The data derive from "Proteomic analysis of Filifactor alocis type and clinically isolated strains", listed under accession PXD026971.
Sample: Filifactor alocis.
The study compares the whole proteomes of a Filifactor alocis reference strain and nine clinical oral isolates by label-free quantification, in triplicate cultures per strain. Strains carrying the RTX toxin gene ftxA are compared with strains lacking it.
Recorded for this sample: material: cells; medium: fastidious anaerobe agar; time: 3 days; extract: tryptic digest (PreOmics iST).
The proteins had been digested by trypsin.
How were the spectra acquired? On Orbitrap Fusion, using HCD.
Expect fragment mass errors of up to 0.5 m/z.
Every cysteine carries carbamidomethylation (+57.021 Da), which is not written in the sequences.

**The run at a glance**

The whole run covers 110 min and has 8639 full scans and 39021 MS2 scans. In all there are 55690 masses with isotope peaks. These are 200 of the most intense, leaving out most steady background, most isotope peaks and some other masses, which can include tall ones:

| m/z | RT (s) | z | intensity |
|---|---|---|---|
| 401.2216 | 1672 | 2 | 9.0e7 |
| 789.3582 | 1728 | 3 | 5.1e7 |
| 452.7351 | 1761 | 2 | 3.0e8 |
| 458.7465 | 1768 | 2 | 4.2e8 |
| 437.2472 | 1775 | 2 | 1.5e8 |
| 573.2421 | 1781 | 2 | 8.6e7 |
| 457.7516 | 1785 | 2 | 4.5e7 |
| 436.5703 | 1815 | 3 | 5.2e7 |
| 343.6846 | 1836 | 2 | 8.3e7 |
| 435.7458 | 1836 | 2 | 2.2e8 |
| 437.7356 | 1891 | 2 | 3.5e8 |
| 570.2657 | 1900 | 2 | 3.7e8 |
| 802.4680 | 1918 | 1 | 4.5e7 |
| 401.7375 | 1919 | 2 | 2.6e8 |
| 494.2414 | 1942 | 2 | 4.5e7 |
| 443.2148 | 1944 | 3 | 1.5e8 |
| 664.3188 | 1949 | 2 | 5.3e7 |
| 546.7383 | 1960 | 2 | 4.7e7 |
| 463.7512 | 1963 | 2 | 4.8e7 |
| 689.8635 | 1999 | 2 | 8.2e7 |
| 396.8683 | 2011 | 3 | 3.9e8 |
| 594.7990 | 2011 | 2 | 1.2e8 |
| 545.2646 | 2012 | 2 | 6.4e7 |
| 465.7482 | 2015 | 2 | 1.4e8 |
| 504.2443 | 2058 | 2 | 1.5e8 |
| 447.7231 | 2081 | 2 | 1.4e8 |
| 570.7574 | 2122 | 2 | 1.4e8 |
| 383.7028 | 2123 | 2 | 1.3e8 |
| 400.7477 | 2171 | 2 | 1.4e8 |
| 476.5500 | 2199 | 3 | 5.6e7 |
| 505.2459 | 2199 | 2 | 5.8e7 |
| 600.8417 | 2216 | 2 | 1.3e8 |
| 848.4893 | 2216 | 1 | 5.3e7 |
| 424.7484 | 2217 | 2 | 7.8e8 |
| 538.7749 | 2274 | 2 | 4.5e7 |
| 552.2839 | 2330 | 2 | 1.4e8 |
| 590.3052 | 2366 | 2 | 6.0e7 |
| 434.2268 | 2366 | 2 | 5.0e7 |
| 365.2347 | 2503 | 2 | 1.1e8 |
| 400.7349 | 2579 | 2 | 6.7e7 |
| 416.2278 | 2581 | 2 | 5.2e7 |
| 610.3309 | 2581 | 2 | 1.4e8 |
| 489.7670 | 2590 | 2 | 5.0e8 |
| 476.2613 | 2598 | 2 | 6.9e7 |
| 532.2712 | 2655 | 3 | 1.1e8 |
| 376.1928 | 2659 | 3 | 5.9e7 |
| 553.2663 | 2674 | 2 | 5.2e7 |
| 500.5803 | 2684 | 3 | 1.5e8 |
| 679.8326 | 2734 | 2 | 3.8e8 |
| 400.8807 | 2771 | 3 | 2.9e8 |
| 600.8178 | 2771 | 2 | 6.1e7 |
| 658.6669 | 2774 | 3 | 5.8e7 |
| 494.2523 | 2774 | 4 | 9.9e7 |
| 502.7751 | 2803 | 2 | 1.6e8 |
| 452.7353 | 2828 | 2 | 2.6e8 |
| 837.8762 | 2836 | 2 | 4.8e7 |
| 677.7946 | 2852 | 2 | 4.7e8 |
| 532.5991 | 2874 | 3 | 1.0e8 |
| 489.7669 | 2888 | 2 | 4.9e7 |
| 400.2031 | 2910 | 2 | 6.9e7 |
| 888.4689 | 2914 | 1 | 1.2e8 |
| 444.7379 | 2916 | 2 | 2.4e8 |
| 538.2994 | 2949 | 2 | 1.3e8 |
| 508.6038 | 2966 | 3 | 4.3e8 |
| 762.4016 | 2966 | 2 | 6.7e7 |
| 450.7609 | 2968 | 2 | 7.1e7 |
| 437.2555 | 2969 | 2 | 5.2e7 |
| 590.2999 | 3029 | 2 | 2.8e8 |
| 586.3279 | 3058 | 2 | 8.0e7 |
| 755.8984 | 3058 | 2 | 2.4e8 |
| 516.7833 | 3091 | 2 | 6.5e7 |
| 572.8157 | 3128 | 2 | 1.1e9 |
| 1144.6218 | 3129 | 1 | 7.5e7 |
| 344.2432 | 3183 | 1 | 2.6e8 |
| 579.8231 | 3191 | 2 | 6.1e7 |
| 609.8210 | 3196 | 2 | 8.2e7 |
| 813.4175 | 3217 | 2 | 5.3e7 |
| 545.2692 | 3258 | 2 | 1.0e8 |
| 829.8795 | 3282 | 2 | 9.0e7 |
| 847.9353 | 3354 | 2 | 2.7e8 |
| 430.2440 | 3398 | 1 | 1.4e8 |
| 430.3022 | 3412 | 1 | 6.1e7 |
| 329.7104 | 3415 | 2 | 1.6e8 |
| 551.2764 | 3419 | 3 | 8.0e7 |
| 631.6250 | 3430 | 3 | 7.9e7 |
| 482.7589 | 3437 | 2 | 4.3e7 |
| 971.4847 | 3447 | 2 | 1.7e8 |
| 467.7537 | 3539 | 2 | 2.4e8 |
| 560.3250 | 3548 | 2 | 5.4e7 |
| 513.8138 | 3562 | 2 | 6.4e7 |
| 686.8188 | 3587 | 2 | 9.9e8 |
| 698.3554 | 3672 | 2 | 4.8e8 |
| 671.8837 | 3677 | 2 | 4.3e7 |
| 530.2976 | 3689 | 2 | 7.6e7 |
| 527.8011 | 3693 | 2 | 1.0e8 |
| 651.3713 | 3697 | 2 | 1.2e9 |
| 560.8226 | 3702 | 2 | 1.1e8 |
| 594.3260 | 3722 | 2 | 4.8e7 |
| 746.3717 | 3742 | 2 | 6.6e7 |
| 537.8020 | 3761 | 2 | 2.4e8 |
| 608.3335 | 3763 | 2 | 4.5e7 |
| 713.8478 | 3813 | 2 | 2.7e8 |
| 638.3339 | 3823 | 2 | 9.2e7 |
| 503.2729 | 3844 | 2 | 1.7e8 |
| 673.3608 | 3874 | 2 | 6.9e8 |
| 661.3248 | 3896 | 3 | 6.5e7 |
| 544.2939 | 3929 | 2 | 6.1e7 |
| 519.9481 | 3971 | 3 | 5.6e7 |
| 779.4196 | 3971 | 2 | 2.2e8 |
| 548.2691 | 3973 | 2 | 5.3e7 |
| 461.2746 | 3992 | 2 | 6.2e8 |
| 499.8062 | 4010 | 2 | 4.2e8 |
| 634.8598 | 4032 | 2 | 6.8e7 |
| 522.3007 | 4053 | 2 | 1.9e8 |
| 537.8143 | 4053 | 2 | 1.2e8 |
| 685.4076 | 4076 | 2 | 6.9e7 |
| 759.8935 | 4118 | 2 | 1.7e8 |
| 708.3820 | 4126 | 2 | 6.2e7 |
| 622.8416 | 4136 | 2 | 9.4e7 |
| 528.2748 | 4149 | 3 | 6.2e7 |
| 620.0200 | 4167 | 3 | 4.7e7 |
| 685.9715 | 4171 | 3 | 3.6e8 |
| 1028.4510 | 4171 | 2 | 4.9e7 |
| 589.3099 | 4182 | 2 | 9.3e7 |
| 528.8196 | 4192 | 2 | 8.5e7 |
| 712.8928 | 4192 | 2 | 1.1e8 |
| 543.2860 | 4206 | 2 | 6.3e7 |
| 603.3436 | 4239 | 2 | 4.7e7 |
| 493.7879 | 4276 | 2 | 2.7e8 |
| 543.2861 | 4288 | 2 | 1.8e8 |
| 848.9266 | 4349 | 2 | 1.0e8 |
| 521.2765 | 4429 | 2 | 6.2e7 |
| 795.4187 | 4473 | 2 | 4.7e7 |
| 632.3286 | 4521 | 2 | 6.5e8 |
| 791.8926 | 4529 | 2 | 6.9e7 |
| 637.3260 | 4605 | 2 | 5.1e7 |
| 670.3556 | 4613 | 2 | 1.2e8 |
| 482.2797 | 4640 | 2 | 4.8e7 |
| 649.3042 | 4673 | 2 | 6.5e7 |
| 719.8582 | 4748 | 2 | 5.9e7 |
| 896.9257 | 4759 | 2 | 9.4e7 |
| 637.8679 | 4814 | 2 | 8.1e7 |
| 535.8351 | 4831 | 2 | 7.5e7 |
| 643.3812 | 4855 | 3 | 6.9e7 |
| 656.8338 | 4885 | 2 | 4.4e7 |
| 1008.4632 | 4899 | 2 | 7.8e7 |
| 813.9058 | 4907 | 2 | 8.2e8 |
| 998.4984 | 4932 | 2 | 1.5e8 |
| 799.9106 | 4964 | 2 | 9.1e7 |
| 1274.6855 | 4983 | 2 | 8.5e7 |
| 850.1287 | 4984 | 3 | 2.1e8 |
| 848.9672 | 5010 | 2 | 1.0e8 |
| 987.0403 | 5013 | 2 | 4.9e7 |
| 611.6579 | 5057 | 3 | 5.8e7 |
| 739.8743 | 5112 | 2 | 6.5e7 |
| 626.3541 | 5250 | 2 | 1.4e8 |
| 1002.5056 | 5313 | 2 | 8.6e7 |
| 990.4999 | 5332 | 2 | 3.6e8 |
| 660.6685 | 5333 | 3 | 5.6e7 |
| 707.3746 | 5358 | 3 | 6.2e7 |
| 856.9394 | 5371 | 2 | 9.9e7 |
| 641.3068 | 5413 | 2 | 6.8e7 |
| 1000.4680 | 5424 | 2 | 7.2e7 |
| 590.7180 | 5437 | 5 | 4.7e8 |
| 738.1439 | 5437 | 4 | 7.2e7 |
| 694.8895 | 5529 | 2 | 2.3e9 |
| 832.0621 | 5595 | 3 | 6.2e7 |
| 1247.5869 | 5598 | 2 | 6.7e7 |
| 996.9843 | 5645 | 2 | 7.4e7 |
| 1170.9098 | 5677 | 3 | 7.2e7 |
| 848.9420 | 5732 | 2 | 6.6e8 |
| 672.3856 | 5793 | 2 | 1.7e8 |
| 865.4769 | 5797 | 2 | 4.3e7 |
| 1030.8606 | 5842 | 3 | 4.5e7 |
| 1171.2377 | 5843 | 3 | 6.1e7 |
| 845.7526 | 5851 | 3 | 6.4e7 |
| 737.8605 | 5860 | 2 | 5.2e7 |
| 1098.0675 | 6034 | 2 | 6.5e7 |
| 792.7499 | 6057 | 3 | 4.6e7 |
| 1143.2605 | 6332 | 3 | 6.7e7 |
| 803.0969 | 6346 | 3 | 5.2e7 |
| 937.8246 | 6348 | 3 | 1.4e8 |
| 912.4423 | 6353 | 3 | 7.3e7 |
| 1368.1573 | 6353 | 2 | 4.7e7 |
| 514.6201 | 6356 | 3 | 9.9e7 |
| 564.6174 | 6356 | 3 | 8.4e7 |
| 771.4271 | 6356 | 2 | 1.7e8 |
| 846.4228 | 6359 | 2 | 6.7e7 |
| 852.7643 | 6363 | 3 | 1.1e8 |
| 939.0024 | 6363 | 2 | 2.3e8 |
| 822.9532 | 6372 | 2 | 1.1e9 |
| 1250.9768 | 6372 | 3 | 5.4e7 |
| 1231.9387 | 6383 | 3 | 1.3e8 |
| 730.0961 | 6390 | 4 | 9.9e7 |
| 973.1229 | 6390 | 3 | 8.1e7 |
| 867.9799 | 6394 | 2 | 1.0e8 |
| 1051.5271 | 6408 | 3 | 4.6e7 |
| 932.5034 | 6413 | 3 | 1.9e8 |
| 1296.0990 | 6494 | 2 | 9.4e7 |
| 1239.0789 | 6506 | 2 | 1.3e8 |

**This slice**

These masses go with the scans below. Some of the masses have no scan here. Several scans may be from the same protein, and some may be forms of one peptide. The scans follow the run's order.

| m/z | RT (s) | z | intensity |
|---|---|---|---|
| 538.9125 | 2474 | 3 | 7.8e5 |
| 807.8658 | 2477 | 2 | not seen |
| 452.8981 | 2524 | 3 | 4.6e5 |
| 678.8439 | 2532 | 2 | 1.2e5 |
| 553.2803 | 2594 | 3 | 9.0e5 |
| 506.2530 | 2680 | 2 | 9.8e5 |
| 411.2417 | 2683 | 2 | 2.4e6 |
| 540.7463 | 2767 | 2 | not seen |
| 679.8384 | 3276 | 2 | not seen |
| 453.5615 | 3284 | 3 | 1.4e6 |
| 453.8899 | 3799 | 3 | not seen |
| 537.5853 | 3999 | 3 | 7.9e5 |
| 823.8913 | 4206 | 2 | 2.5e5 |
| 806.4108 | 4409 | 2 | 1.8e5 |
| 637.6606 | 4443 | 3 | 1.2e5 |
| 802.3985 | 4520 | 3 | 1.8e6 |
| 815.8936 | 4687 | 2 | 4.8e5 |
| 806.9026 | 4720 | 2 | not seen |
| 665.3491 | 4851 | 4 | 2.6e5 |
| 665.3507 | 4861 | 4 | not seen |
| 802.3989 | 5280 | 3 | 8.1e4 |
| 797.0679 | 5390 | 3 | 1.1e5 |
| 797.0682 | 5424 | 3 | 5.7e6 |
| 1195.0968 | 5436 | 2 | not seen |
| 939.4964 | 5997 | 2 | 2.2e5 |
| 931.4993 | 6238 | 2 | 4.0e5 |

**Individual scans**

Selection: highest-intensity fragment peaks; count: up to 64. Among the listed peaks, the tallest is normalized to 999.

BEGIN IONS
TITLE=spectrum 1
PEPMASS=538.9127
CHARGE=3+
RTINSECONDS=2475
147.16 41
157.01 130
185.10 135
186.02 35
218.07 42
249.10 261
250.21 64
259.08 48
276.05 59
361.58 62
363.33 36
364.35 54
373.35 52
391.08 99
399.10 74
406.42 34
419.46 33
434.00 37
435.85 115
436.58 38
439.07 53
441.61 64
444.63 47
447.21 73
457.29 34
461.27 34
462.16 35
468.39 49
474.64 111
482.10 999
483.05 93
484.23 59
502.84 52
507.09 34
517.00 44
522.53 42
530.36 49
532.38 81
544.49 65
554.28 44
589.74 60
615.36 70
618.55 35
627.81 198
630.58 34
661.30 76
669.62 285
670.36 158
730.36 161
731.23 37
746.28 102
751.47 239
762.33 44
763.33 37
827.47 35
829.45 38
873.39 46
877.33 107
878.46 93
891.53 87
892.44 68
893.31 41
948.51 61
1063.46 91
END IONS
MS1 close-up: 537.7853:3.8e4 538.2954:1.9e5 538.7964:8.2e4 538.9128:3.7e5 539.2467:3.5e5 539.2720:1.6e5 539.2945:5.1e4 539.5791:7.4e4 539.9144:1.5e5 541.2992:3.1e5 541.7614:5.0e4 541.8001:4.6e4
Interpreted peaks:
147.16  y(1)
276.05  y(2)
373.35  y(3)
730.36  y(6)
877.33  y(7)
948.51  y(8)
474.64  y(8)²⁺
1063.46  y(9)
532.38  y(9)²⁺
589.74  y(10)²⁺
669.62  y(11)²⁺
751.47  y(12)²⁺
249.10  a(2)
731.23  y(6) M+1
Matches:
#1 LYCDDAFSNRPEK | 99%
From: Copper amine oxidase domain protein (HMPREF0389_00721, D6GPU8)

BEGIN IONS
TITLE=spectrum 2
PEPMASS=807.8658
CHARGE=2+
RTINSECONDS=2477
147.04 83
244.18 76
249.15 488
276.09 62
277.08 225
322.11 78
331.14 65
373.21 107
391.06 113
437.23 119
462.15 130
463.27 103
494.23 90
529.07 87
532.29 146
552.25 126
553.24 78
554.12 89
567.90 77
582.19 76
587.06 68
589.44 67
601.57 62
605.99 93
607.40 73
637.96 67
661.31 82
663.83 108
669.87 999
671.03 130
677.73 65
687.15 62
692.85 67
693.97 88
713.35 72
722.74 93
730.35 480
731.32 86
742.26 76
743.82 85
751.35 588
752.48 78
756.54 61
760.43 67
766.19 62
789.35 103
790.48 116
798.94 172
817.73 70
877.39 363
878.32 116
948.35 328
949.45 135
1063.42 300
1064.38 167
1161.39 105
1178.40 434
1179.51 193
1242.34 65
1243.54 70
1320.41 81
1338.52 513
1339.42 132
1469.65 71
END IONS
The same neutral mass as scan 1, in a different charge state and at about the same time. The peaks in common include that scan's y(3), y(6), y(7), y(8), y(9), y(9)²⁺, y(11)²⁺ and y(12)²⁺.
Interpreted peaks:
147.04  y(1)
276.09  y(2)
373.21  y(3)
529.07  y(4)
730.35  y(6)
877.39  y(7)
948.35  y(8)
1063.42  y(9)
532.29  y(9)²⁺
1178.40  y(10)
1338.52  y(11)
669.87  y(11)²⁺
751.35  y(12)²⁺
277.08  b(2)
437.23  b(3)
552.25  b(4)
1242.34  b(10)
713.35  y(6)-NH3
1161.39  y(10)-NH3
1320.41  y(11)-H2O
742.26  y(12)-H2O²⁺
249.15  a(2)
798.94  p-H2O²⁺
731.32  y(6) M+1
878.32  y(7) M+1
949.45  y(8) M+1
1064.38  y(9) M+1
1179.51  y(10) M+1
Matches:
#1 LYCDDAFSNRPEK | 99%
From: Copper amine oxidase domain protein (HMPREF0389_00721, D6GPU8)

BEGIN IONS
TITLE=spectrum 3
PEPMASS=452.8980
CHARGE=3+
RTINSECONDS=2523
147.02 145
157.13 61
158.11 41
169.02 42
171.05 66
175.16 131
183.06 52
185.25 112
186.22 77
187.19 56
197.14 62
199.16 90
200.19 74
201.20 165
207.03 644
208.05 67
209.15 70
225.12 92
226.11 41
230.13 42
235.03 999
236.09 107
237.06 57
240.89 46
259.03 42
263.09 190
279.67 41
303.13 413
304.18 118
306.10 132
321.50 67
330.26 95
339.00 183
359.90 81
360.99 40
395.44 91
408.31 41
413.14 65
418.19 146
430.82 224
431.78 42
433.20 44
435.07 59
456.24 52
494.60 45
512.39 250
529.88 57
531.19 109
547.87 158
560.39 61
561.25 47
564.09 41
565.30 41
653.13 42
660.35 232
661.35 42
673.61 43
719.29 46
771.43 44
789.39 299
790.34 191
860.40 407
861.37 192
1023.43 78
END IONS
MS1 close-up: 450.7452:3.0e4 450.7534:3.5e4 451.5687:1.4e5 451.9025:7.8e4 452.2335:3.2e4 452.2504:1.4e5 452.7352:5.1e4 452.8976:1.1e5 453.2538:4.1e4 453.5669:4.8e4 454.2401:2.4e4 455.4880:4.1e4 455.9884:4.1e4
Interpreted peaks:
175.16  y(1)
303.13  y(2)
418.19  y(3)
531.19  y(4)
660.35  y(5)
789.39  y(6)
395.44  y(6)²⁺
860.40  y(7)
430.82  y(7)²⁺
1023.43  y(8)
512.39  y(8)²⁺
547.87  y(9)²⁺
263.09  b(2)
157.13  y(1)-H2O
235.03  a(2)
306.10  a(3)
661.35  y(5) M+1
790.34  y(6) M+1
861.37  y(7) M+1
Matches:
#1 YVAYAEEIDKR | 99%
From: Copper amine oxidase domain protein (HMPREF0389_00721, D6GPU8)

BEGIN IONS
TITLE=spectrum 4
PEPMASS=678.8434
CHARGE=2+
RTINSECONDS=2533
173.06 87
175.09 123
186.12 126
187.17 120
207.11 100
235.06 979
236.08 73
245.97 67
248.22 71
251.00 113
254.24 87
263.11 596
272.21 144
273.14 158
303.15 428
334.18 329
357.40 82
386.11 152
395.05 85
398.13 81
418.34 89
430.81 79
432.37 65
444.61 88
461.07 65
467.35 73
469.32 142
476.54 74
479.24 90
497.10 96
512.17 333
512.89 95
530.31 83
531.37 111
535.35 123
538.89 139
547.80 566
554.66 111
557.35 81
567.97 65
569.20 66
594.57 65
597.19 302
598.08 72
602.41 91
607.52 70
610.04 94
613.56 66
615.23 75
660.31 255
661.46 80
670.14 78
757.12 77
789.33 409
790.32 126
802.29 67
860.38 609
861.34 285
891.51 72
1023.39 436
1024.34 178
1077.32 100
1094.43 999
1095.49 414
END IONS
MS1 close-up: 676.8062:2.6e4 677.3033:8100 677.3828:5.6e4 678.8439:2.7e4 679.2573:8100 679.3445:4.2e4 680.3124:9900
Same neutral mass as scan 3, in a different charge state and at about the same time. Recurring here: that scan's y(4), y(5), y(6), y(7), y(7)²⁺, y(8), y(8)²⁺ and y(9)²⁺.
Interpreted peaks:
175.09  y(1)
303.15  y(2)
418.34  y(3)
531.37  y(4)
660.31  y(5)
789.33  y(6)
860.38  y(7)
430.81  y(7)²⁺
1023.39  y(8)
512.17  y(8)²⁺
1094.43  y(9)
547.80  y(9)²⁺
597.19  y(10)²⁺
263.11  b(2)
334.18  b(3)
497.10  b(4)
538.89  y(9)-H2O²⁺
479.24  b(4)-H2O
235.06  a(2)
661.46  y(5) M+1
790.32  y(6) M+1
861.34  y(7) M+1
1024.34  y(8) M+1
1095.49  y(9) M+1
Matches:
#1 YVAYAEEIDKR | 99%
From: Copper amine oxidase domain protein (HMPREF0389_00721, D6GPU8)

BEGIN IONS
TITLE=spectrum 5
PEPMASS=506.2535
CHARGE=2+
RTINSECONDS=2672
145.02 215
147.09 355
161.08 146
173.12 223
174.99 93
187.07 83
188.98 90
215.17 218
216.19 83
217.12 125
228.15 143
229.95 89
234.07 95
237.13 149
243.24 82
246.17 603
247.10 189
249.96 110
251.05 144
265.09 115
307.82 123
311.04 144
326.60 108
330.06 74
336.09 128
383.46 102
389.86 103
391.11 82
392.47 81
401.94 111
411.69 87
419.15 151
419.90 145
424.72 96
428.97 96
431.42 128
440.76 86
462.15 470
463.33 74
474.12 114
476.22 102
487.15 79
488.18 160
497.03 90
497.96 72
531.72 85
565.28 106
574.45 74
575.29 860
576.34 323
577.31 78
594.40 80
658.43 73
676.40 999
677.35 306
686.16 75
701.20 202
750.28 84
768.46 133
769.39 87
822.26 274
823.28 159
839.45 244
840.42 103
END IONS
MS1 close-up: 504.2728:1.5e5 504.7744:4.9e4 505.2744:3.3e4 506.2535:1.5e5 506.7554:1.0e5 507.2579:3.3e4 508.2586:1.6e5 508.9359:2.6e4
Interpreted peaks:
147.09  y(1)
246.17  y(2)
462.15  y(4)
575.29  y(5)
676.40  y(6)
839.45  y(7)
173.12  b(2)
336.09  b(3)
228.15  y(2)-H2O
658.43  y(6)-H2O
419.15  b(4)-H2O
145.02  a(2)
463.33  y(4) M+1
576.34  y(5) M+1
677.35  y(6) M+1
840.42  y(7) M+1
Matches:
#1 GDYTITDVK | 99%
From: Copper amine oxidase domain protein (HMPREF0389_00721, D6GPU8)

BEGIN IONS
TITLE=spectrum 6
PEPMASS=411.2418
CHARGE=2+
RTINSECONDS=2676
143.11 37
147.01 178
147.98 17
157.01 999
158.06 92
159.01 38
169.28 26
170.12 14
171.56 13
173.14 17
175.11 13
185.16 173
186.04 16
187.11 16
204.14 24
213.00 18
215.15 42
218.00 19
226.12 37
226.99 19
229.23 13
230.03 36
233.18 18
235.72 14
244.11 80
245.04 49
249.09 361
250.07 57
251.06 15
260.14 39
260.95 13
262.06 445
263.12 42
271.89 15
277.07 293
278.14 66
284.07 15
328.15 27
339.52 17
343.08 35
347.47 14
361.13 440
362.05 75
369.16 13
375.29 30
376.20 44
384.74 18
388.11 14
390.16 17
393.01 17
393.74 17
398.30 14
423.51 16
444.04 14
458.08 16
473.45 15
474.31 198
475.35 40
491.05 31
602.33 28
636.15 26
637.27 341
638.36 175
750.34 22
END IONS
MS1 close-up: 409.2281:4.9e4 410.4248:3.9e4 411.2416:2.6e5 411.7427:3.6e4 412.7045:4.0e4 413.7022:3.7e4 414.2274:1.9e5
Interpreted peaks:
147.01  y(1)
262.06  y(2)
361.13  y(3)
474.31  y(4)
637.27  y(5)
750.34  y(6)
185.16  b(2)
244.11  y(2)-H2O
343.08  y(3)-H2O
157.01  a(2)
362.05  y(3) M+1
475.35  y(4) M+1
638.36  y(5) M+1
Matches:
#1 AIYIVDK | 99%
From: Copper amine oxidase domain protein (HMPREF0389_00721, D6GPU8)

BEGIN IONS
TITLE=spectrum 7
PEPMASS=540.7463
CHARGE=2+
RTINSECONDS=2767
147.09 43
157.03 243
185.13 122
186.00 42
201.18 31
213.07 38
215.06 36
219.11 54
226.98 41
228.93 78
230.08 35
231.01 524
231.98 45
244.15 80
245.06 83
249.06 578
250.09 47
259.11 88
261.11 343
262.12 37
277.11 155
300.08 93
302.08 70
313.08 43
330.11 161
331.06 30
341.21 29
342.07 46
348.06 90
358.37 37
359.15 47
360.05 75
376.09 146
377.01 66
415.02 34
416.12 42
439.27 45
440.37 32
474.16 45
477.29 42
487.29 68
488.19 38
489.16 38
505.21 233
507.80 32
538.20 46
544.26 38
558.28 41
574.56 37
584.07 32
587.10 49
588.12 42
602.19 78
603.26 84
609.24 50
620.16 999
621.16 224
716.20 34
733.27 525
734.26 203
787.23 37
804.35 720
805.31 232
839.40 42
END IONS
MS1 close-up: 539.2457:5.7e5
Interpreted peaks:
147.09  y(1)
261.11  y(2)
376.09  y(3)
505.21  y(4)
620.16  y(5)
733.27  y(6)
804.35  y(7)
277.11  b(2)
348.06  b(3)
359.15  y(3)-NH3
602.19  y(5)-H2O
603.26  y(5)-NH3
259.11  b(2)-H2O
330.11  b(3)-H2O
558.28  b(5)-H2O
249.06  a(2)
621.16  y(5) M+1
734.26  y(6) M+1
805.31  y(7) M+1
Matches:
#1 EFALDEDNK | 99%
From: Copper amine oxidase domain protein (HMPREF0389_00721, D6GPU8)

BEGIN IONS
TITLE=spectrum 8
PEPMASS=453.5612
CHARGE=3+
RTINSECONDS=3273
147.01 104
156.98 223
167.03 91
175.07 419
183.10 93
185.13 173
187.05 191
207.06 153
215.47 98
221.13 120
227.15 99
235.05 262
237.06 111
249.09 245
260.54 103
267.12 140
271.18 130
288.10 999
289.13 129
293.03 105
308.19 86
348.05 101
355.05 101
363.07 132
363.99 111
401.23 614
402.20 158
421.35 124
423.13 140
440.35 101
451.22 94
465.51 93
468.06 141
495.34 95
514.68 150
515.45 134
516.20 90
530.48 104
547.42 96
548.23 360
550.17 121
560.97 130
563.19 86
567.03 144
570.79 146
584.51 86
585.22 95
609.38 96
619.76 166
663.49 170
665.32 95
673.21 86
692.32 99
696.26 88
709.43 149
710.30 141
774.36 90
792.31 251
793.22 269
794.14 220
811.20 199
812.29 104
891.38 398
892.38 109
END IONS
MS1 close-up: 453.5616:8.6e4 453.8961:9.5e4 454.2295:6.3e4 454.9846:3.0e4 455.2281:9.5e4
Interpreted peaks:
175.07  y(1)
288.10  y(2)
401.23  y(3)
548.23  y(4)
792.31  y(6)
891.38  y(7)
514.68  y(8)²⁺
468.06  b(4)
696.26  b(6)
811.20  b(7)
156.98  y(1)-H2O
793.22  b(7)-H2O
402.20  y(3) M+1
812.29  b(7) M+1
892.38  y(7) M+1
Matches:
#1 SNEHVEDFIIR | 99%
From: Copper amine oxidase domain protein (HMPREF0389_00721, D6GPU8)

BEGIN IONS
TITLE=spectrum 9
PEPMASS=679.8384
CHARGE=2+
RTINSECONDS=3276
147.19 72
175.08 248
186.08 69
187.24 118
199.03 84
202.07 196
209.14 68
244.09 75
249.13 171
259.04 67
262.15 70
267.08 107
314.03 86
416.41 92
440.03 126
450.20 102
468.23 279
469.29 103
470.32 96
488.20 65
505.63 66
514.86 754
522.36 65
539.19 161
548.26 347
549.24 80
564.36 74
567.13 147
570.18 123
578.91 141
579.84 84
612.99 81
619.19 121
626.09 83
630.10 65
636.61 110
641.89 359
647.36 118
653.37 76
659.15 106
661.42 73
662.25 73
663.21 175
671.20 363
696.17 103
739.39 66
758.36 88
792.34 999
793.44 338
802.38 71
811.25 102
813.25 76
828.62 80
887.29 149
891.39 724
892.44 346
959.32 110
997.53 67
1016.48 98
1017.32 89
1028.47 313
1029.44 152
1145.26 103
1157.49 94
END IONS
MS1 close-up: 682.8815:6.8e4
Same neutral mass as scan 8, in a different charge state and at about the same time. The peaks in common include scan 8's b(4), b(6), b(7), y(1), y(4), y(6), y(7) and y(8)²⁺.
Interpreted peaks:
175.08  y(1)
548.26  y(4)
663.21  y(5)
792.34  y(6)
891.39  y(7)
1028.47  y(8)
514.86  y(8)²⁺
1157.49  y(9)
202.07  b(2)
468.23  b(4)
567.13  b(5)
696.17  b(6)
811.25  b(7)
314.03  b(3)-NH3
450.20  b(4)-H2O
440.03  a(4)
539.19  a(5)
671.20  p-H2O²⁺
469.29  b(4) M+1
549.24  y(4) M+1
793.44  y(6) M+1
892.44  y(7) M+1
1029.44  y(8) M+1
Matches:
#1 SNEHVEDFIIR | 99%
From: Copper amine oxidase domain protein (HMPREF0389_00721, D6GPU8)

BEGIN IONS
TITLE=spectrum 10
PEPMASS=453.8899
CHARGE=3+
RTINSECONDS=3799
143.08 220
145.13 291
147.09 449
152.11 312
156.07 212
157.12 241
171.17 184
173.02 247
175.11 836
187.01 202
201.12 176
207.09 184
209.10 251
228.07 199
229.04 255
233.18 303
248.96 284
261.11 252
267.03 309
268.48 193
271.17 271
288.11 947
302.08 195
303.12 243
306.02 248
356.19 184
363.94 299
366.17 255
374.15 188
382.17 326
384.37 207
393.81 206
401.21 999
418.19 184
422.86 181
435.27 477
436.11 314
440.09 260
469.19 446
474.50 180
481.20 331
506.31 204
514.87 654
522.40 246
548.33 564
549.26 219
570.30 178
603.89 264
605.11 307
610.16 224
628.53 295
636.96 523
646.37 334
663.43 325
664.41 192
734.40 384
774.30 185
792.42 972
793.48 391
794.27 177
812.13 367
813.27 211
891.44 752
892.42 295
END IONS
Relative to scan 9, this peptide measures about 0.99 Da heavier. The peaks in common include scan 9's y(1), y(4), y(5), y(6), y(7) and y(8)²⁺.
Interpreted peaks:
175.11  y(1)
288.11  y(2)
401.21  y(3)
201.12  y(3)²⁺
548.33  y(4)
663.43  y(5)
792.42  y(6)
891.44  y(7)
514.87  y(8)²⁺
636.96  y(10)²⁺
469.19  b(4)
157.12  y(1)-H2O
271.17  y(2)-NH3
549.26  y(4) M+1
793.48  y(6) M+1
892.42  y(7) M+1
Matches:
#1 SN(+0.98)EHVEDFIIR | 95%
From: Copper amine oxidase domain protein (HMPREF0389_00721, D6GPU8)

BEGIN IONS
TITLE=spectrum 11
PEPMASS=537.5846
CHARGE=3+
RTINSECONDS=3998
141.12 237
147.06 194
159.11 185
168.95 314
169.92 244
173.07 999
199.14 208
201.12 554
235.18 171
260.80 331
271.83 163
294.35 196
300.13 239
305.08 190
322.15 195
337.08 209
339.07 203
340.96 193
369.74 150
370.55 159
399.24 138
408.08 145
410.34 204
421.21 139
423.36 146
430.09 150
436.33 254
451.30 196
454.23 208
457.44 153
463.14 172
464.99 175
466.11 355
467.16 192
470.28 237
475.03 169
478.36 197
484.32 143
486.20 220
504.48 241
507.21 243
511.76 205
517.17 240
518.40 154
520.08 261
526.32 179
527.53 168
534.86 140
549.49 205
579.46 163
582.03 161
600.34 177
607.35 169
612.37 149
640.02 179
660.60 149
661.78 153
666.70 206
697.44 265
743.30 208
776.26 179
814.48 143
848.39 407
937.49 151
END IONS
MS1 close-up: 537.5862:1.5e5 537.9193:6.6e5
Interpreted peaks: no ion series assigned
Matches: unknown

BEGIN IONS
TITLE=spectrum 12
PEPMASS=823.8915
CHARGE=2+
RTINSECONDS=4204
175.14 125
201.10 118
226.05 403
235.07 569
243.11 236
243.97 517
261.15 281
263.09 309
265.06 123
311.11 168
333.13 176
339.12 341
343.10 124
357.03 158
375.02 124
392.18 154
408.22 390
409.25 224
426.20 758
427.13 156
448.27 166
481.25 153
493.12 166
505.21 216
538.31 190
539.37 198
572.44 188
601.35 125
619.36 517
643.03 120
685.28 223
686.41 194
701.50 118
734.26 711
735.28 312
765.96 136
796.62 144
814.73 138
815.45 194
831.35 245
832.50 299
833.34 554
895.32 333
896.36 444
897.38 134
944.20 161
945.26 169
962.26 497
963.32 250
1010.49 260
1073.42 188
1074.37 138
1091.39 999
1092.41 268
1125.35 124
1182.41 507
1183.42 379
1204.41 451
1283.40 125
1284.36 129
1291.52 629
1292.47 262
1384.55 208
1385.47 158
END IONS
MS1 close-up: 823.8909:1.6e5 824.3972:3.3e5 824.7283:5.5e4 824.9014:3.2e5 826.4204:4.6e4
Interpreted peaks:
175.14  y(1)
538.31  y(4)
685.28  y(5)
895.32  y(7)
448.27  y(7)²⁺
1010.49  y(8)
1125.35  y(9)
1182.41  y(10)
1283.40  y(11)
1384.55  y(12)
263.09  b(2)
962.26  b(9)
734.26  b(7)-H2O
831.35  b(8)-H2O
944.20  b(9)-H2O
1091.39  b(10)-H2O
1291.52  b(12)-H2O
235.07  a(2)
814.73  p-H2O²⁺
735.28  b(7)-H2O M+1
963.32  b(9) M+1
1092.41  b(10)-H2O M+1
1183.42  y(10) M+1
1292.47  b(12)-H2O M+1
1385.47  y(12) M+1
Matches:
#1 VYTTGDDPIM(+15.99)SLYR | 99%
From: Copper amine oxidase domain protein (HMPREF0389_00721, D6GPU8)

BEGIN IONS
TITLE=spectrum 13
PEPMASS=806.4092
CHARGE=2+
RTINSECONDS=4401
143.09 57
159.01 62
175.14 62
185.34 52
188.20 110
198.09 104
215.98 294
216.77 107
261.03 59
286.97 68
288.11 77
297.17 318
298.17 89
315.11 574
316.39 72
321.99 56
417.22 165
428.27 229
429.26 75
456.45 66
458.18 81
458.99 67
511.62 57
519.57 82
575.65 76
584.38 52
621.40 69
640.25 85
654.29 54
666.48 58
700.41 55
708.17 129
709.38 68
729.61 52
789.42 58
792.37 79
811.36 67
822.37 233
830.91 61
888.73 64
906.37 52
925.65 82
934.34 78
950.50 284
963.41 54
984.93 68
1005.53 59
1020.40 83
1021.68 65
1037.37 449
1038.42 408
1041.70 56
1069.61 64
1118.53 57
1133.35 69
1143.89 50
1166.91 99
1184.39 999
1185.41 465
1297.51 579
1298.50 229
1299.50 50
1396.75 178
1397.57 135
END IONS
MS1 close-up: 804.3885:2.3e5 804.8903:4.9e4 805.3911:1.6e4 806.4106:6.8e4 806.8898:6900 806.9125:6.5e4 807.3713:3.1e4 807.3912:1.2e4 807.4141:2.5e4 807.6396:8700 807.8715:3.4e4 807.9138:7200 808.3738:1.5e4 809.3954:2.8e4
Interpreted peaks:
175.14  y(1)
288.11  y(2)
417.22  y(3)
621.40  y(5)
708.17  y(6)
822.37  y(7)
950.50  y(8)
1037.37  y(9)
519.57  y(9)²⁺
1184.39  y(10)
1297.51  y(11)
1396.75  y(12)
215.98  b(2)
315.11  b(3)
428.27  b(4)
640.25  y(11)-H2O²⁺
198.09  b(2)-H2O
297.17  b(3)-H2O
188.20  a(2)
286.97  a(3)
963.41  a(9)
1020.40  y(9)-NH3 or a(10)
429.26  b(4) M+1
1185.41  y(10) M+1
1298.50  y(11) M+1
1397.57  y(12) M+1
Matches:
#1 NTVIFSQNSGFEIR | 99%
From: Copper amine oxidase domain protein (HMPREF0389_00721, D6GPU8)

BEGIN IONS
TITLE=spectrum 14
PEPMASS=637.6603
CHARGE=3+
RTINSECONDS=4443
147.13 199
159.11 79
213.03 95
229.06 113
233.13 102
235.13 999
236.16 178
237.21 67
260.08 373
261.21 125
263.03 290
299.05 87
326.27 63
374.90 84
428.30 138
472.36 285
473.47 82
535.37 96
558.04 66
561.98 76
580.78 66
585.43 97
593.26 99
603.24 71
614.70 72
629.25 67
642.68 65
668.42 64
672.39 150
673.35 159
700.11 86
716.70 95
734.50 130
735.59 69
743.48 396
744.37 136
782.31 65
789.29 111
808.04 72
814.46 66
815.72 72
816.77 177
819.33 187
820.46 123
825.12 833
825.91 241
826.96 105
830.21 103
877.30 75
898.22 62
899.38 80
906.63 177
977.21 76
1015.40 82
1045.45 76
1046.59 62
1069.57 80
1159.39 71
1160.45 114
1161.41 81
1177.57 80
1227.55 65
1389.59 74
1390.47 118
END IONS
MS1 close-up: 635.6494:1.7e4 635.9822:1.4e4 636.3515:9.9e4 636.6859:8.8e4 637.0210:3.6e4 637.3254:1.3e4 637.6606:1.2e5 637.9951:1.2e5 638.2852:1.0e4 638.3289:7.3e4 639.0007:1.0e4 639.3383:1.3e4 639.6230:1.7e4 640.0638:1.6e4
Interpreted peaks:
147.13  y(1)
260.08  y(2)
472.36  y(4)
585.43  y(5)
672.39  y(6)
819.33  y(7)
1069.57  y(9)
535.37  y(9)²⁺
1227.55  y(11)
642.68  y(12)²⁺
700.11  y(13)²⁺
743.48  y(14)²⁺
825.12  y(15)²⁺
906.63  y(16)²⁺
263.03  b(2)
734.50  y(14)-H2O²⁺
235.13  a(2)
473.47  y(4) M+1
820.46  y(7) M+1
Matches:
#1 VYYSNGGTHIFSLPDLK | 99%
From: Copper amine oxidase domain protein (HMPREF0389_00721, D6GPU8)

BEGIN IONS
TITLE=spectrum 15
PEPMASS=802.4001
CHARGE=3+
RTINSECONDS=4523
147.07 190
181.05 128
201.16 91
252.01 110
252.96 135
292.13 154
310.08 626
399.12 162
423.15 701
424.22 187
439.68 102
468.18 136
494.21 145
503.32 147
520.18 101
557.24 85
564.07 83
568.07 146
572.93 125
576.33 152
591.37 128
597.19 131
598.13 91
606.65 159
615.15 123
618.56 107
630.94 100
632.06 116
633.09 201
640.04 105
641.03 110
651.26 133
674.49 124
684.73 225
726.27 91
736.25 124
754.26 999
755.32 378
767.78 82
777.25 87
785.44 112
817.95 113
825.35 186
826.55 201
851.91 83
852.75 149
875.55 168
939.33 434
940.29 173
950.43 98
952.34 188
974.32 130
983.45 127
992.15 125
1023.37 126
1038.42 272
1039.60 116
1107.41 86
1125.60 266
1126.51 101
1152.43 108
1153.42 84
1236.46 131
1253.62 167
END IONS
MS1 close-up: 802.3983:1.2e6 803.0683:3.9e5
Interpreted peaks:
147.07  y(1)
310.08  y(2)
494.21  y(4)
825.35  y(7)
939.33  y(8)
1038.42  y(9)
1125.60  y(10)
1253.62  y(11)
252.96  b(2)
520.18  b(5)
952.34  b(9)
1023.37  b(10)
1152.43  b(11)
641.03  b(12)²⁺
684.73  b(13)²⁺
726.27  a(7)
423.15  y(3) or b(4)
736.25  b(7)-H2O or y(6)-H2O
754.26  b(7) or y(6)
826.55  y(15)²⁺ or b(16)²⁺
992.15  y(18)²⁺ or b(19)²⁺
940.29  y(8) M+1
1039.60  y(9) M+1
1126.51  y(10) M+1
1153.42  b(11) M+1
Matches:
#1 DHGIPAYPTAEQSVNAM(+15.99)IALYK | 99%
From: CoA binding domain protein (HMPREF0389_00226, D6GRM0)

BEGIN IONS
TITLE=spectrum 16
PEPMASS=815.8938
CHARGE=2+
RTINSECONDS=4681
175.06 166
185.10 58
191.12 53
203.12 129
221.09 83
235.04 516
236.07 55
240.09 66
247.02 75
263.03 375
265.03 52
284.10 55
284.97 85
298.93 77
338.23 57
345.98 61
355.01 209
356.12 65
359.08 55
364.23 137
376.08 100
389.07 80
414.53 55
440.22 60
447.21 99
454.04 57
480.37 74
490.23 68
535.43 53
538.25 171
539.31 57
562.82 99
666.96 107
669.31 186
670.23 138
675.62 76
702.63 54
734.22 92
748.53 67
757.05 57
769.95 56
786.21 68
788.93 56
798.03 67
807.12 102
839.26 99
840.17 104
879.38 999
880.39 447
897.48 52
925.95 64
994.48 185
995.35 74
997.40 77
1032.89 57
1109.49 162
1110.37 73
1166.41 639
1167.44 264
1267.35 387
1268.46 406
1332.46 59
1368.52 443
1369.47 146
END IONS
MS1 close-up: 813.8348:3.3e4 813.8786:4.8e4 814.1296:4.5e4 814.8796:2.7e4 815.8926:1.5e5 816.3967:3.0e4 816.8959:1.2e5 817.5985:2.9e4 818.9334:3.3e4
Compared with scan 12, the neutral mass is about 16.00 Da lighter. The peaks in common include that scan's b(2), y(1) and y(4). Moved by the same mass, divided by the ion's charge: scan 12's y(5) to 669.31, y(7) to 879.38, y(7)²⁺ to 440.22, y(8) to 994.48, y(9) to 1109.49.
Interpreted peaks:
175.06  y(1)
338.23  y(2)
538.25  y(4)
669.31  y(5)
879.38  y(7)
440.22  y(7)²⁺
994.48  y(8)
1109.49  y(9)
1166.41  y(10)
1267.35  y(11)
1368.52  y(12)
263.03  b(2)
364.23  b(3)
345.98  b(3)-H2O
447.21  b(4)-H2O
734.22  b(7)-H2O
235.04  a(2)
807.12  p-H2O²⁺
539.31  y(4) M+1
880.39  y(7) M+1
995.35  y(8) M+1
1110.37  y(9) M+1
1167.44  y(10) M+1
1369.47  y(12) M+1
Matches:
#1 VYTTGDDPIMSLYR | 99%
From: Copper amine oxidase domain protein (HMPREF0389_00721, D6GPU8)

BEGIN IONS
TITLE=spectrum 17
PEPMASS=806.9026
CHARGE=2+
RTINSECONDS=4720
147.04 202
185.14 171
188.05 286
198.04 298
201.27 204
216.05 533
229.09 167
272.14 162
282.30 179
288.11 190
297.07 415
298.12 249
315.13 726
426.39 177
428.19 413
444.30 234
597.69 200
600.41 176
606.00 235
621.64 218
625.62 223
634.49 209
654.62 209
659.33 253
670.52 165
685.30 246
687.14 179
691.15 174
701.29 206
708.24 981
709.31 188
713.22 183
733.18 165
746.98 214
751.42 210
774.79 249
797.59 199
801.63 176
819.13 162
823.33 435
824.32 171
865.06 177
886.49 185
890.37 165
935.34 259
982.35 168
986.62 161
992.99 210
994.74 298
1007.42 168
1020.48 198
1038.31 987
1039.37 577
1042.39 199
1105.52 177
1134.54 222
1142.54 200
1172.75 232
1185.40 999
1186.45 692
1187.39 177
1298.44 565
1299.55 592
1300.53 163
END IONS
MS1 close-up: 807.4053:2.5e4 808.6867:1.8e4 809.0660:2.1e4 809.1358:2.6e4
Relative to scan 13, this peptide measures about 0.99 Da heavier. Shared peaks include scan 13's b(2), b(3), b(4), y(2) and y(6).
Interpreted peaks:
288.11  y(2)
708.24  y(6)
823.33  y(7)
1038.31  y(9)
1185.40  y(10)
1298.44  y(11)
216.05  b(2)
315.13  b(3)
428.19  b(4)
198.04  b(2)-H2O
297.07  b(3)-H2O
188.05  a(2)
709.31  y(6) M+1
824.32  y(7) M+1
1039.37  y(9) M+1
1186.45  y(10) M+1
Matches:
#1 NTVIFSQN(+0.98)SGFEIR | 95%
From: Copper amine oxidase domain protein (HMPREF0389_00721, D6GPU8)

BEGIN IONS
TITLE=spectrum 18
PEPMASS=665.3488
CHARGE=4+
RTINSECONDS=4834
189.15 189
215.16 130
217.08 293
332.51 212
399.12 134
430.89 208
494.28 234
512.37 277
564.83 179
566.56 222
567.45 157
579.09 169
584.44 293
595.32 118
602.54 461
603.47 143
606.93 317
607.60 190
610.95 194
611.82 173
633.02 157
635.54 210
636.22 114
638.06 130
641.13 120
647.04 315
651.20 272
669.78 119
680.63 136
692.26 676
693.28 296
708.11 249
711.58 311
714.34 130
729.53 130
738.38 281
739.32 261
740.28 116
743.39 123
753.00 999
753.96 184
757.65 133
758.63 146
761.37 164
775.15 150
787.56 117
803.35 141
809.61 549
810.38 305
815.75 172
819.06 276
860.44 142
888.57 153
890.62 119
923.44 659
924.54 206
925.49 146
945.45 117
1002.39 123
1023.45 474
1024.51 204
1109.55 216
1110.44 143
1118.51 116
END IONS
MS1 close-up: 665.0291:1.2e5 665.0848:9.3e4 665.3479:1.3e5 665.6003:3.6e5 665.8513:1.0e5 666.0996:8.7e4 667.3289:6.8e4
Interpreted peaks:
494.28  y(4)
738.38  y(6)
923.44  y(8)
1109.55  y(10)
692.26  b(6)
860.44  b(8)
430.89  b(8)²⁺
1023.45  b(9)
512.37  b(9)²⁺
647.04  b(12)²⁺
711.58  b(13)²⁺
819.06  b(15)²⁺
1118.51  b(21)²⁺
693.28  b(6) M+1
924.54  y(8) M+1
1024.51  b(9) M+1
1110.44  y(10) M+1
Matches:
#1 LRDHGIPAYPTAEQSVNAMIALYK | 99%
From: CoA binding domain protein (HMPREF0389_00226, D6GRM0)

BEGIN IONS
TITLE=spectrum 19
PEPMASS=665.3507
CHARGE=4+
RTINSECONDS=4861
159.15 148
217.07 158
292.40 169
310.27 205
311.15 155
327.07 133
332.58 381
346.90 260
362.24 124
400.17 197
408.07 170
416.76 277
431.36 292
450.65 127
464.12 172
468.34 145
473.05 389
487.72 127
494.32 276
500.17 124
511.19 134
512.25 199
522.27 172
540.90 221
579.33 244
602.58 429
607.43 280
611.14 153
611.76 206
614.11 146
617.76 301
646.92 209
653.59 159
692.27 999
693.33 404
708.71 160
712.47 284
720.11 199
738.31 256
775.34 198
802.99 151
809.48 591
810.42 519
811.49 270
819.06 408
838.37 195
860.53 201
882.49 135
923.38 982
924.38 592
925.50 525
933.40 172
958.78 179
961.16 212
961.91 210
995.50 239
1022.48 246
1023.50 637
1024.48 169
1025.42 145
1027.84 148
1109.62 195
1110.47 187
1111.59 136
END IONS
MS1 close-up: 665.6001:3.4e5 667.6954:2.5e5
Same precursor as scan 18 and at about the same time. Shared peaks include scan 18's b(8), b(9), b(12)²⁺, b(15)²⁺, y(4), y(6), y(8) and y(10).
Interpreted peaks:
310.27  y(2)
494.32  y(4)
607.43  y(5)
738.31  y(6)
809.48  y(7)
923.38  y(8)
1022.48  y(9)
1109.62  y(10)
522.27  b(4)
579.33  b(5)
692.27  b(6)
346.90  b(6)²⁺
860.53  b(8)
1023.50  b(9)
646.92  b(12)²⁺
775.34  b(14)²⁺
819.06  b(15)²⁺
961.16  b(18)²⁺
512.25  b(9)²⁺ or y(9)²⁺
693.33  b(6) M+1
924.38  y(8) M+1
1024.48  b(9) M+1
Matches:
#1 LRDHGIPAYPTAEQSVNAMIALYK | 99%
From: CoA binding domain protein (HMPREF0389_00226, D6GRM0)

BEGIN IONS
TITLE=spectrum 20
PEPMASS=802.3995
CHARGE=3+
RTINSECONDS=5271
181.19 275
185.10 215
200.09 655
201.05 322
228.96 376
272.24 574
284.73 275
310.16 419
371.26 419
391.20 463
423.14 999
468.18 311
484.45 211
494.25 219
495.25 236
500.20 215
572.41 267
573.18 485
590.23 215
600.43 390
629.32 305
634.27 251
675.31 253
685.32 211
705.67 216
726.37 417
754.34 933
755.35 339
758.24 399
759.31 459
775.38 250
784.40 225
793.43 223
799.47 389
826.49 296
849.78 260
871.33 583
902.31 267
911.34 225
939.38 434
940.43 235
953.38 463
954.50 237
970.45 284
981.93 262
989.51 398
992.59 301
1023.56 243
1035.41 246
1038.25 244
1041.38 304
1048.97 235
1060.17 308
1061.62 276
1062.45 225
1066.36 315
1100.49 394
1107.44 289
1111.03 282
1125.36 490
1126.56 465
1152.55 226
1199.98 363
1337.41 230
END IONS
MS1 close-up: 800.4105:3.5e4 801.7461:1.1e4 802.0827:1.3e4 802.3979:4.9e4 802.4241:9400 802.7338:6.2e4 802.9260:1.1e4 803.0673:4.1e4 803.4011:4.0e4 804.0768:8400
The same precursor as scan 15, but 12 min later. Shared peaks include that scan's b(10), b(11), y(2), y(4), y(8) and y(10).
Interpreted peaks:
310.16  y(2)
494.25  y(4)
939.38  y(8)
1125.36  y(10)
1023.56  b(10)
1152.55  b(11)
590.23  y(5)-NH3
1107.44  y(10)-H2O
573.18  b(6)-H2O
675.31  b(13)-H2O²⁺
423.14  y(3) or b(4)
754.34  y(6) or b(7)
826.49  b(16)²⁺ or y(15)²⁺
1048.97  y(19)²⁺ or b(20)²⁺
940.43  y(8) M+1
Matches:
#1 DHGIPAYPTAEQSVNAM(+15.99)IALYK | 99%
From: CoA binding domain protein (HMPREF0389_00226, D6GRM0)

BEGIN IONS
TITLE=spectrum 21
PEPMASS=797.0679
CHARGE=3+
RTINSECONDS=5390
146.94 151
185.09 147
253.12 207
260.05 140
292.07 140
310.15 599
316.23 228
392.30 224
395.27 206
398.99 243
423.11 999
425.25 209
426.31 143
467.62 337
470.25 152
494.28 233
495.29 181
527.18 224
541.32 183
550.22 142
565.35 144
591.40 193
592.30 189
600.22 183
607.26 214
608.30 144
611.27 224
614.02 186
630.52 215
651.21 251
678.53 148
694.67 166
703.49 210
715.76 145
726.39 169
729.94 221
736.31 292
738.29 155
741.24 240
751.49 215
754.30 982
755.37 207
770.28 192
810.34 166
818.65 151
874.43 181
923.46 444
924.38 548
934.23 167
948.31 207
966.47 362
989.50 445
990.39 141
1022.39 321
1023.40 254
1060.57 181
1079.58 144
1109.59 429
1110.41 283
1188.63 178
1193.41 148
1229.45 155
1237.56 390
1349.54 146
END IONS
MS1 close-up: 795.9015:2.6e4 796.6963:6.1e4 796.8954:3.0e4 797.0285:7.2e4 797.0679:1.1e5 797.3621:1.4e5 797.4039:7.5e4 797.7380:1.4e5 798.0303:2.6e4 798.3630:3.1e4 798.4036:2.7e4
Compared with scan 20, this peptide measures about 15.99 Da lighter. Shared peaks include that scan's y(2) and y(4). Shifted by that mass: scan 20's y(8) to 923.46, y(10) to 1109.59.
Interpreted peaks:
146.94  y(1)
310.15  y(2)
494.28  y(4)
607.26  y(5)
738.29  y(6)
923.46  y(8)
1022.39  y(9)
1109.59  y(10)
1237.56  y(11)
770.28  y(14)²⁺
818.65  y(15)²⁺
253.12  b(2)
423.11  b(4)
754.30  b(7)
948.31  b(18)²⁺
736.31  b(7)-H2O
924.38  a(9)
292.07  b(3)-H2O or y(2)-H2O
1349.54  b(13)-H2O or y(12)-NH3
755.37  b(7) M+1
1110.41  y(10) M+1
Matches:
#1 DHGIPAYPTAEQSVNAMIALYK | 99%
From: CoA binding domain protein (HMPREF0389_00226, D6GRM0)

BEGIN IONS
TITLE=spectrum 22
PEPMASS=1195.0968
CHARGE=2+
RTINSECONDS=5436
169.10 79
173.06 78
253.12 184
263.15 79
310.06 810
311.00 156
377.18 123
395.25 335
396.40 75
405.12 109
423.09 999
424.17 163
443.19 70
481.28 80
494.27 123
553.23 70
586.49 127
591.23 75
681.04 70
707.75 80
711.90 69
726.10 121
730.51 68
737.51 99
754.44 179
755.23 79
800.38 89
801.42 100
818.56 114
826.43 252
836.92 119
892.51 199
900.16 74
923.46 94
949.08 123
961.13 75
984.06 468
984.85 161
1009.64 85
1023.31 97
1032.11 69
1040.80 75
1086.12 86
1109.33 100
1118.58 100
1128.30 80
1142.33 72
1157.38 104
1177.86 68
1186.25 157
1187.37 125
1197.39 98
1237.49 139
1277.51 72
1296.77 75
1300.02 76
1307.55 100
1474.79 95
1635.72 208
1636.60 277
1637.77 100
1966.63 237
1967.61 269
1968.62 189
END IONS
The same neutral mass as scan 21, at another charge. Recurring here: that scan's b(2), b(7), y(4), y(8), y(10), y(11) and y(15)²⁺.
Interpreted peaks:
494.27  y(4)
923.46  y(8)
1109.33  y(10)
1237.49  y(11)
1635.72  y(15)
818.56  y(15)²⁺
900.16  y(16)²⁺
253.12  b(2)
591.23  b(6)
754.44  b(7)
1023.31  b(10)
826.43  b(16)²⁺
395.25  a(4)
726.10  a(7)
310.06  y(2) or b(3)
405.12  b(4)-H2O or y(3)-H2O
423.09  y(3) or b(4)
984.06  y(18)²⁺ or b(19)²⁺
1966.63  b(19) or y(18)
1186.25  p-H2O²⁺
Matches:
#1 DHGIPAYPTAEQSVNAMIALYK | 99%
From: CoA binding domain protein (HMPREF0389_00226, D6GRM0)

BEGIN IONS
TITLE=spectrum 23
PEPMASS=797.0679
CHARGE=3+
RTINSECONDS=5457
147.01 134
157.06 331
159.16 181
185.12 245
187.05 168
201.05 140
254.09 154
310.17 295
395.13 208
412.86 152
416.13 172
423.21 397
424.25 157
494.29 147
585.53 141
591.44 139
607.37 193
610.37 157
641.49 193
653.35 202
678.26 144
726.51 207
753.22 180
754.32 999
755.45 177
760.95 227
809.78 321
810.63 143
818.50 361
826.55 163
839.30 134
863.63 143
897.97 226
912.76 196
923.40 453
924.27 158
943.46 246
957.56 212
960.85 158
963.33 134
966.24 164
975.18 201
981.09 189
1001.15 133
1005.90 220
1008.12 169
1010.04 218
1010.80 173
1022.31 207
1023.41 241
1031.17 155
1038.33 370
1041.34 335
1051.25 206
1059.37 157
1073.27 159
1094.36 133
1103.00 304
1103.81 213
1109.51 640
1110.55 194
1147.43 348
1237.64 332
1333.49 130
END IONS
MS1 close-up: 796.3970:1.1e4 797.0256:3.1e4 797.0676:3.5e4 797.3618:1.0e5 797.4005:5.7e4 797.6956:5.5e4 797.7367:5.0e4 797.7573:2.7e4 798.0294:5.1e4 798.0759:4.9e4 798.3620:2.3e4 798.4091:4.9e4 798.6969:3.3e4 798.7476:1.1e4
Same precursor as scan 21. Shared peaks include scan 21's y(1), y(4), y(5), y(8), y(9), y(10), y(11) and y(15)²⁺.
Interpreted peaks:
147.01  y(1)
494.29  y(4)
607.37  y(5)
923.40  y(8)
1022.31  y(9)
1109.51  y(10)
1237.64  y(11)
818.50  y(15)²⁺
591.44  b(6)
754.32  b(7)
1023.41  b(10)
826.55  b(16)²⁺
395.13  a(4)
310.17  y(2) or b(3)
423.21  y(3) or b(4)
975.18  b(19)-H2O²⁺ or y(18)-H2O²⁺
755.45  b(7) M+1
924.27  y(8) M+1
1110.55  y(10) M+1
Matches:
#1 DHGIPAYPTAEQSVNAMIALYK | 99%
From: CoA binding domain protein (HMPREF0389_00226, D6GRM0)

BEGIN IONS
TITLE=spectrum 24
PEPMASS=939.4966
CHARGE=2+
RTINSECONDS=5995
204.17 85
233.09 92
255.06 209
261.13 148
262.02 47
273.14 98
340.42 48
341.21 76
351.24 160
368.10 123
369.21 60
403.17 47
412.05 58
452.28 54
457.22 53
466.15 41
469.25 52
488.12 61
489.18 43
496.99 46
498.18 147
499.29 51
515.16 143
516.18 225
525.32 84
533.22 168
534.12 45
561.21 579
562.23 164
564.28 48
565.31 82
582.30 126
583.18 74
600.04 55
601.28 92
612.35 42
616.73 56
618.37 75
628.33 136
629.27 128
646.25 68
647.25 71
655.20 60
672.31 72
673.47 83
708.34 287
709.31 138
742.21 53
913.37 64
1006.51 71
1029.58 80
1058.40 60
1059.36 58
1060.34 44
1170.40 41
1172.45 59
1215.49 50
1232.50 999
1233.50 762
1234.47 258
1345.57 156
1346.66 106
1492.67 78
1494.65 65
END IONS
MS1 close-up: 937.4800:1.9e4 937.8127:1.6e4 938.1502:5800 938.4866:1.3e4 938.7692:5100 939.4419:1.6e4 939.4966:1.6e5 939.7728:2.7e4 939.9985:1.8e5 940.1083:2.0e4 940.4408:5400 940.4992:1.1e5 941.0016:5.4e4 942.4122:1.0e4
Interpreted peaks:
204.17  y(2)
351.24  y(3)
561.21  y(5)
708.34  y(6)
1006.51  y(9)
1232.50  y(11)
616.73  y(11)²⁺
1345.57  y(12)
673.47  y(12)²⁺
1492.67  y(13)
273.14  b(3)
533.22  b(5)
646.25  b(6)
1170.40  b(11)
1215.49  y(11)-NH3
255.06  b(3)-H2O
368.10  b(4)-H2O
515.16  b(5)-H2O
516.18  b(5)-NH3
628.33  b(6)-H2O
618.37  a(6)
534.12  b(5) M+1
562.23  y(5) M+1
709.31  y(6) M+1
1233.50  y(11) M+1
1346.66  y(12) M+1
Matches:
#1 NGTIM(+15.99)IPENAIFPLFGK | 99%
From: Copper amine oxidase domain protein (HMPREF0389_00721, D6GPU8)

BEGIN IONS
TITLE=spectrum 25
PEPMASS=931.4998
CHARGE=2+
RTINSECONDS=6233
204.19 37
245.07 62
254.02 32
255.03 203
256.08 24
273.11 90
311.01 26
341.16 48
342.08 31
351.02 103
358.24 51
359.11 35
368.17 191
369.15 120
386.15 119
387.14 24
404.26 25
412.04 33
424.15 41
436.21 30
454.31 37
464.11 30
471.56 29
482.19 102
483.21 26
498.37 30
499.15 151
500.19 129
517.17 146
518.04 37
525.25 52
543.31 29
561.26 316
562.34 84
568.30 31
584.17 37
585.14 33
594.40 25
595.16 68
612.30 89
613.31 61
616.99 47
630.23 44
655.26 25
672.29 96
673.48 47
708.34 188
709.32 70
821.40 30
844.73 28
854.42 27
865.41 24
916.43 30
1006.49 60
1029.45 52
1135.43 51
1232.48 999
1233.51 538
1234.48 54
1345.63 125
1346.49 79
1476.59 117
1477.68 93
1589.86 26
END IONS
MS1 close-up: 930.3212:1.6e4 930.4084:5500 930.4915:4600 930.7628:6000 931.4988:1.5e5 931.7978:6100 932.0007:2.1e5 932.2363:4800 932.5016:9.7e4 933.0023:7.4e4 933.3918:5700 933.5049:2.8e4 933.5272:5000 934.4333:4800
Against scan 24, the neutral mass is about 15.99 Da lighter. Recurring here: that scan's y(2), y(3), y(5), y(6), y(9), y(11), y(11)²⁺ and y(12). Shifted by that mass: that scan's b(5) to 517.17, b(6) to 630.23, y(13) to 1476.59.
Interpreted peaks:
204.19  y(2)
351.02  y(3)
464.11  y(4)
561.26  y(5)
708.34  y(6)
821.40  y(7)
1006.49  y(9)
1135.43  y(10)
568.30  y(10)²⁺
1232.48  y(11)
616.99  y(11)²⁺
1345.63  y(12)
1476.59  y(13)
1589.86  y(14)
273.11  b(3)
386.15  b(4)
517.17  b(5)
630.23  b(6)
543.31  y(5)-H2O
865.41  y(16)-H2O²⁺
255.03  b(3)-H2O
368.17  b(4)-H2O
499.15  b(5)-H2O
612.30  b(6)-H2O
245.07  a(3)
358.24  a(4)
387.14  b(4) M+1
518.04  b(5) M+1
562.34  y(5) M+1
1233.51  y(11) M+1
1346.49  y(12) M+1
1477.68  y(13) M+1
Matches:
#1 NGTIMIPENAIFPLFGK | 99%
From: Copper amine oxidase domain protein (HMPREF0389_00721, D6GPU8)

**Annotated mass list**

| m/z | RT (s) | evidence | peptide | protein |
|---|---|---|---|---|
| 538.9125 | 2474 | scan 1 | LYCDDAFSNRPEK | Copper amine oxidase domain protein (D6GPU8) |
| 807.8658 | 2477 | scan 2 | LYCDDAFSNRPEK | Copper amine oxidase domain protein (D6GPU8) |
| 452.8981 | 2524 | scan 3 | YVAYAEEIDKR | Copper amine oxidase domain protein (D6GPU8) |
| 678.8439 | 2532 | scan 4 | YVAYAEEIDKR | Copper amine oxidase domain protein (D6GPU8) |
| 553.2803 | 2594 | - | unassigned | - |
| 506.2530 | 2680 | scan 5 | GDYTITDVK | Copper amine oxidase domain protein (D6GPU8) |
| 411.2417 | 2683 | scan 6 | AIYIVDK | Copper amine oxidase domain protein (D6GPU8) |
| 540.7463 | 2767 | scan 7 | EFALDEDNK | Copper amine oxidase domain protein (D6GPU8) |
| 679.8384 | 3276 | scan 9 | SNEHVEDFIIR | Copper amine oxidase domain protein (D6GPU8) |
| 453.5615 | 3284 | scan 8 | SNEHVEDFIIR | Copper amine oxidase domain protein (D6GPU8) |
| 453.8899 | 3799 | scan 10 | SN(+0.98)EHVEDFIIR | Copper amine oxidase domain protein (D6GPU8) |
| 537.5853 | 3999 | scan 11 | unassigned | - |
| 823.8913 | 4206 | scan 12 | VYTTGDDPIM(+15.99)SLYR | Copper amine oxidase domain protein (D6GPU8) |
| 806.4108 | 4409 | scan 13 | NTVIFSQNSGFEIR | Copper amine oxidase domain protein (D6GPU8) |
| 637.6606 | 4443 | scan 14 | VYYSNGGTHIFSLPDLK | Copper amine oxidase domain protein (D6GPU8) |
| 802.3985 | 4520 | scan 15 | DHGIPAYPTAEQSVNAM(+15.99)IALYK | CoA binding domain protein (D6GRM0) |
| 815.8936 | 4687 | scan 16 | VYTTGDDPIMSLYR | Copper amine oxidase domain protein (D6GPU8) |
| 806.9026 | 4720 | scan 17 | NTVIFSQN(+0.98)SGFEIR | Copper amine oxidase domain protein (D6GPU8) |
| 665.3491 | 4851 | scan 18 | LRDHGIPAYPTAEQSVNAMIALYK | CoA binding domain protein (D6GRM0) |
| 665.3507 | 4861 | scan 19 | LRDHGIPAYPTAEQSVNAMIALYK | CoA binding domain protein (D6GRM0) |
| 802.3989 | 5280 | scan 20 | DHGIPAYPTAEQSVNAM(+15.99)IALYK | CoA binding domain protein (D6GRM0) |
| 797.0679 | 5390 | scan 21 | DHGIPAYPTAEQSVNAMIALYK | CoA binding domain protein (D6GRM0) |
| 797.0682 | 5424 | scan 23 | DHGIPAYPTAEQSVNAMIALYK | CoA binding domain protein (D6GRM0) |
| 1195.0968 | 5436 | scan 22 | DHGIPAYPTAEQSVNAMIALYK | CoA binding domain protein (D6GRM0) |
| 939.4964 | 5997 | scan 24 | NGTIM(+15.99)IPENAIFPLFGK | Copper amine oxidase domain protein (D6GPU8) |
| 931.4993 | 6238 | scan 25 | NGTIMIPENAIFPLFGK | Copper amine oxidase domain protein (D6GPU8) |

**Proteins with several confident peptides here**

- Scans 1, 2, 3, 4, 5, 6, 7, 8, 9, 10, 12, 13, 14, 16, 17, 24 and 25: 10 peptides of Copper amine oxidase domain protein (HMPREF0389_00721, D6GPU8). These scans cover residues 103-135, 176-189, 229-245, 295-308, 314-324, 337-349 and 373-392 of its 439 residues.
- Scans 15, 18, 19, 20, 21, 22 and 23: 2 peptides of CoA binding domain protein (HMPREF0389_00226, D6GRM0). These scans cover residues 438-461 of its 469 residues.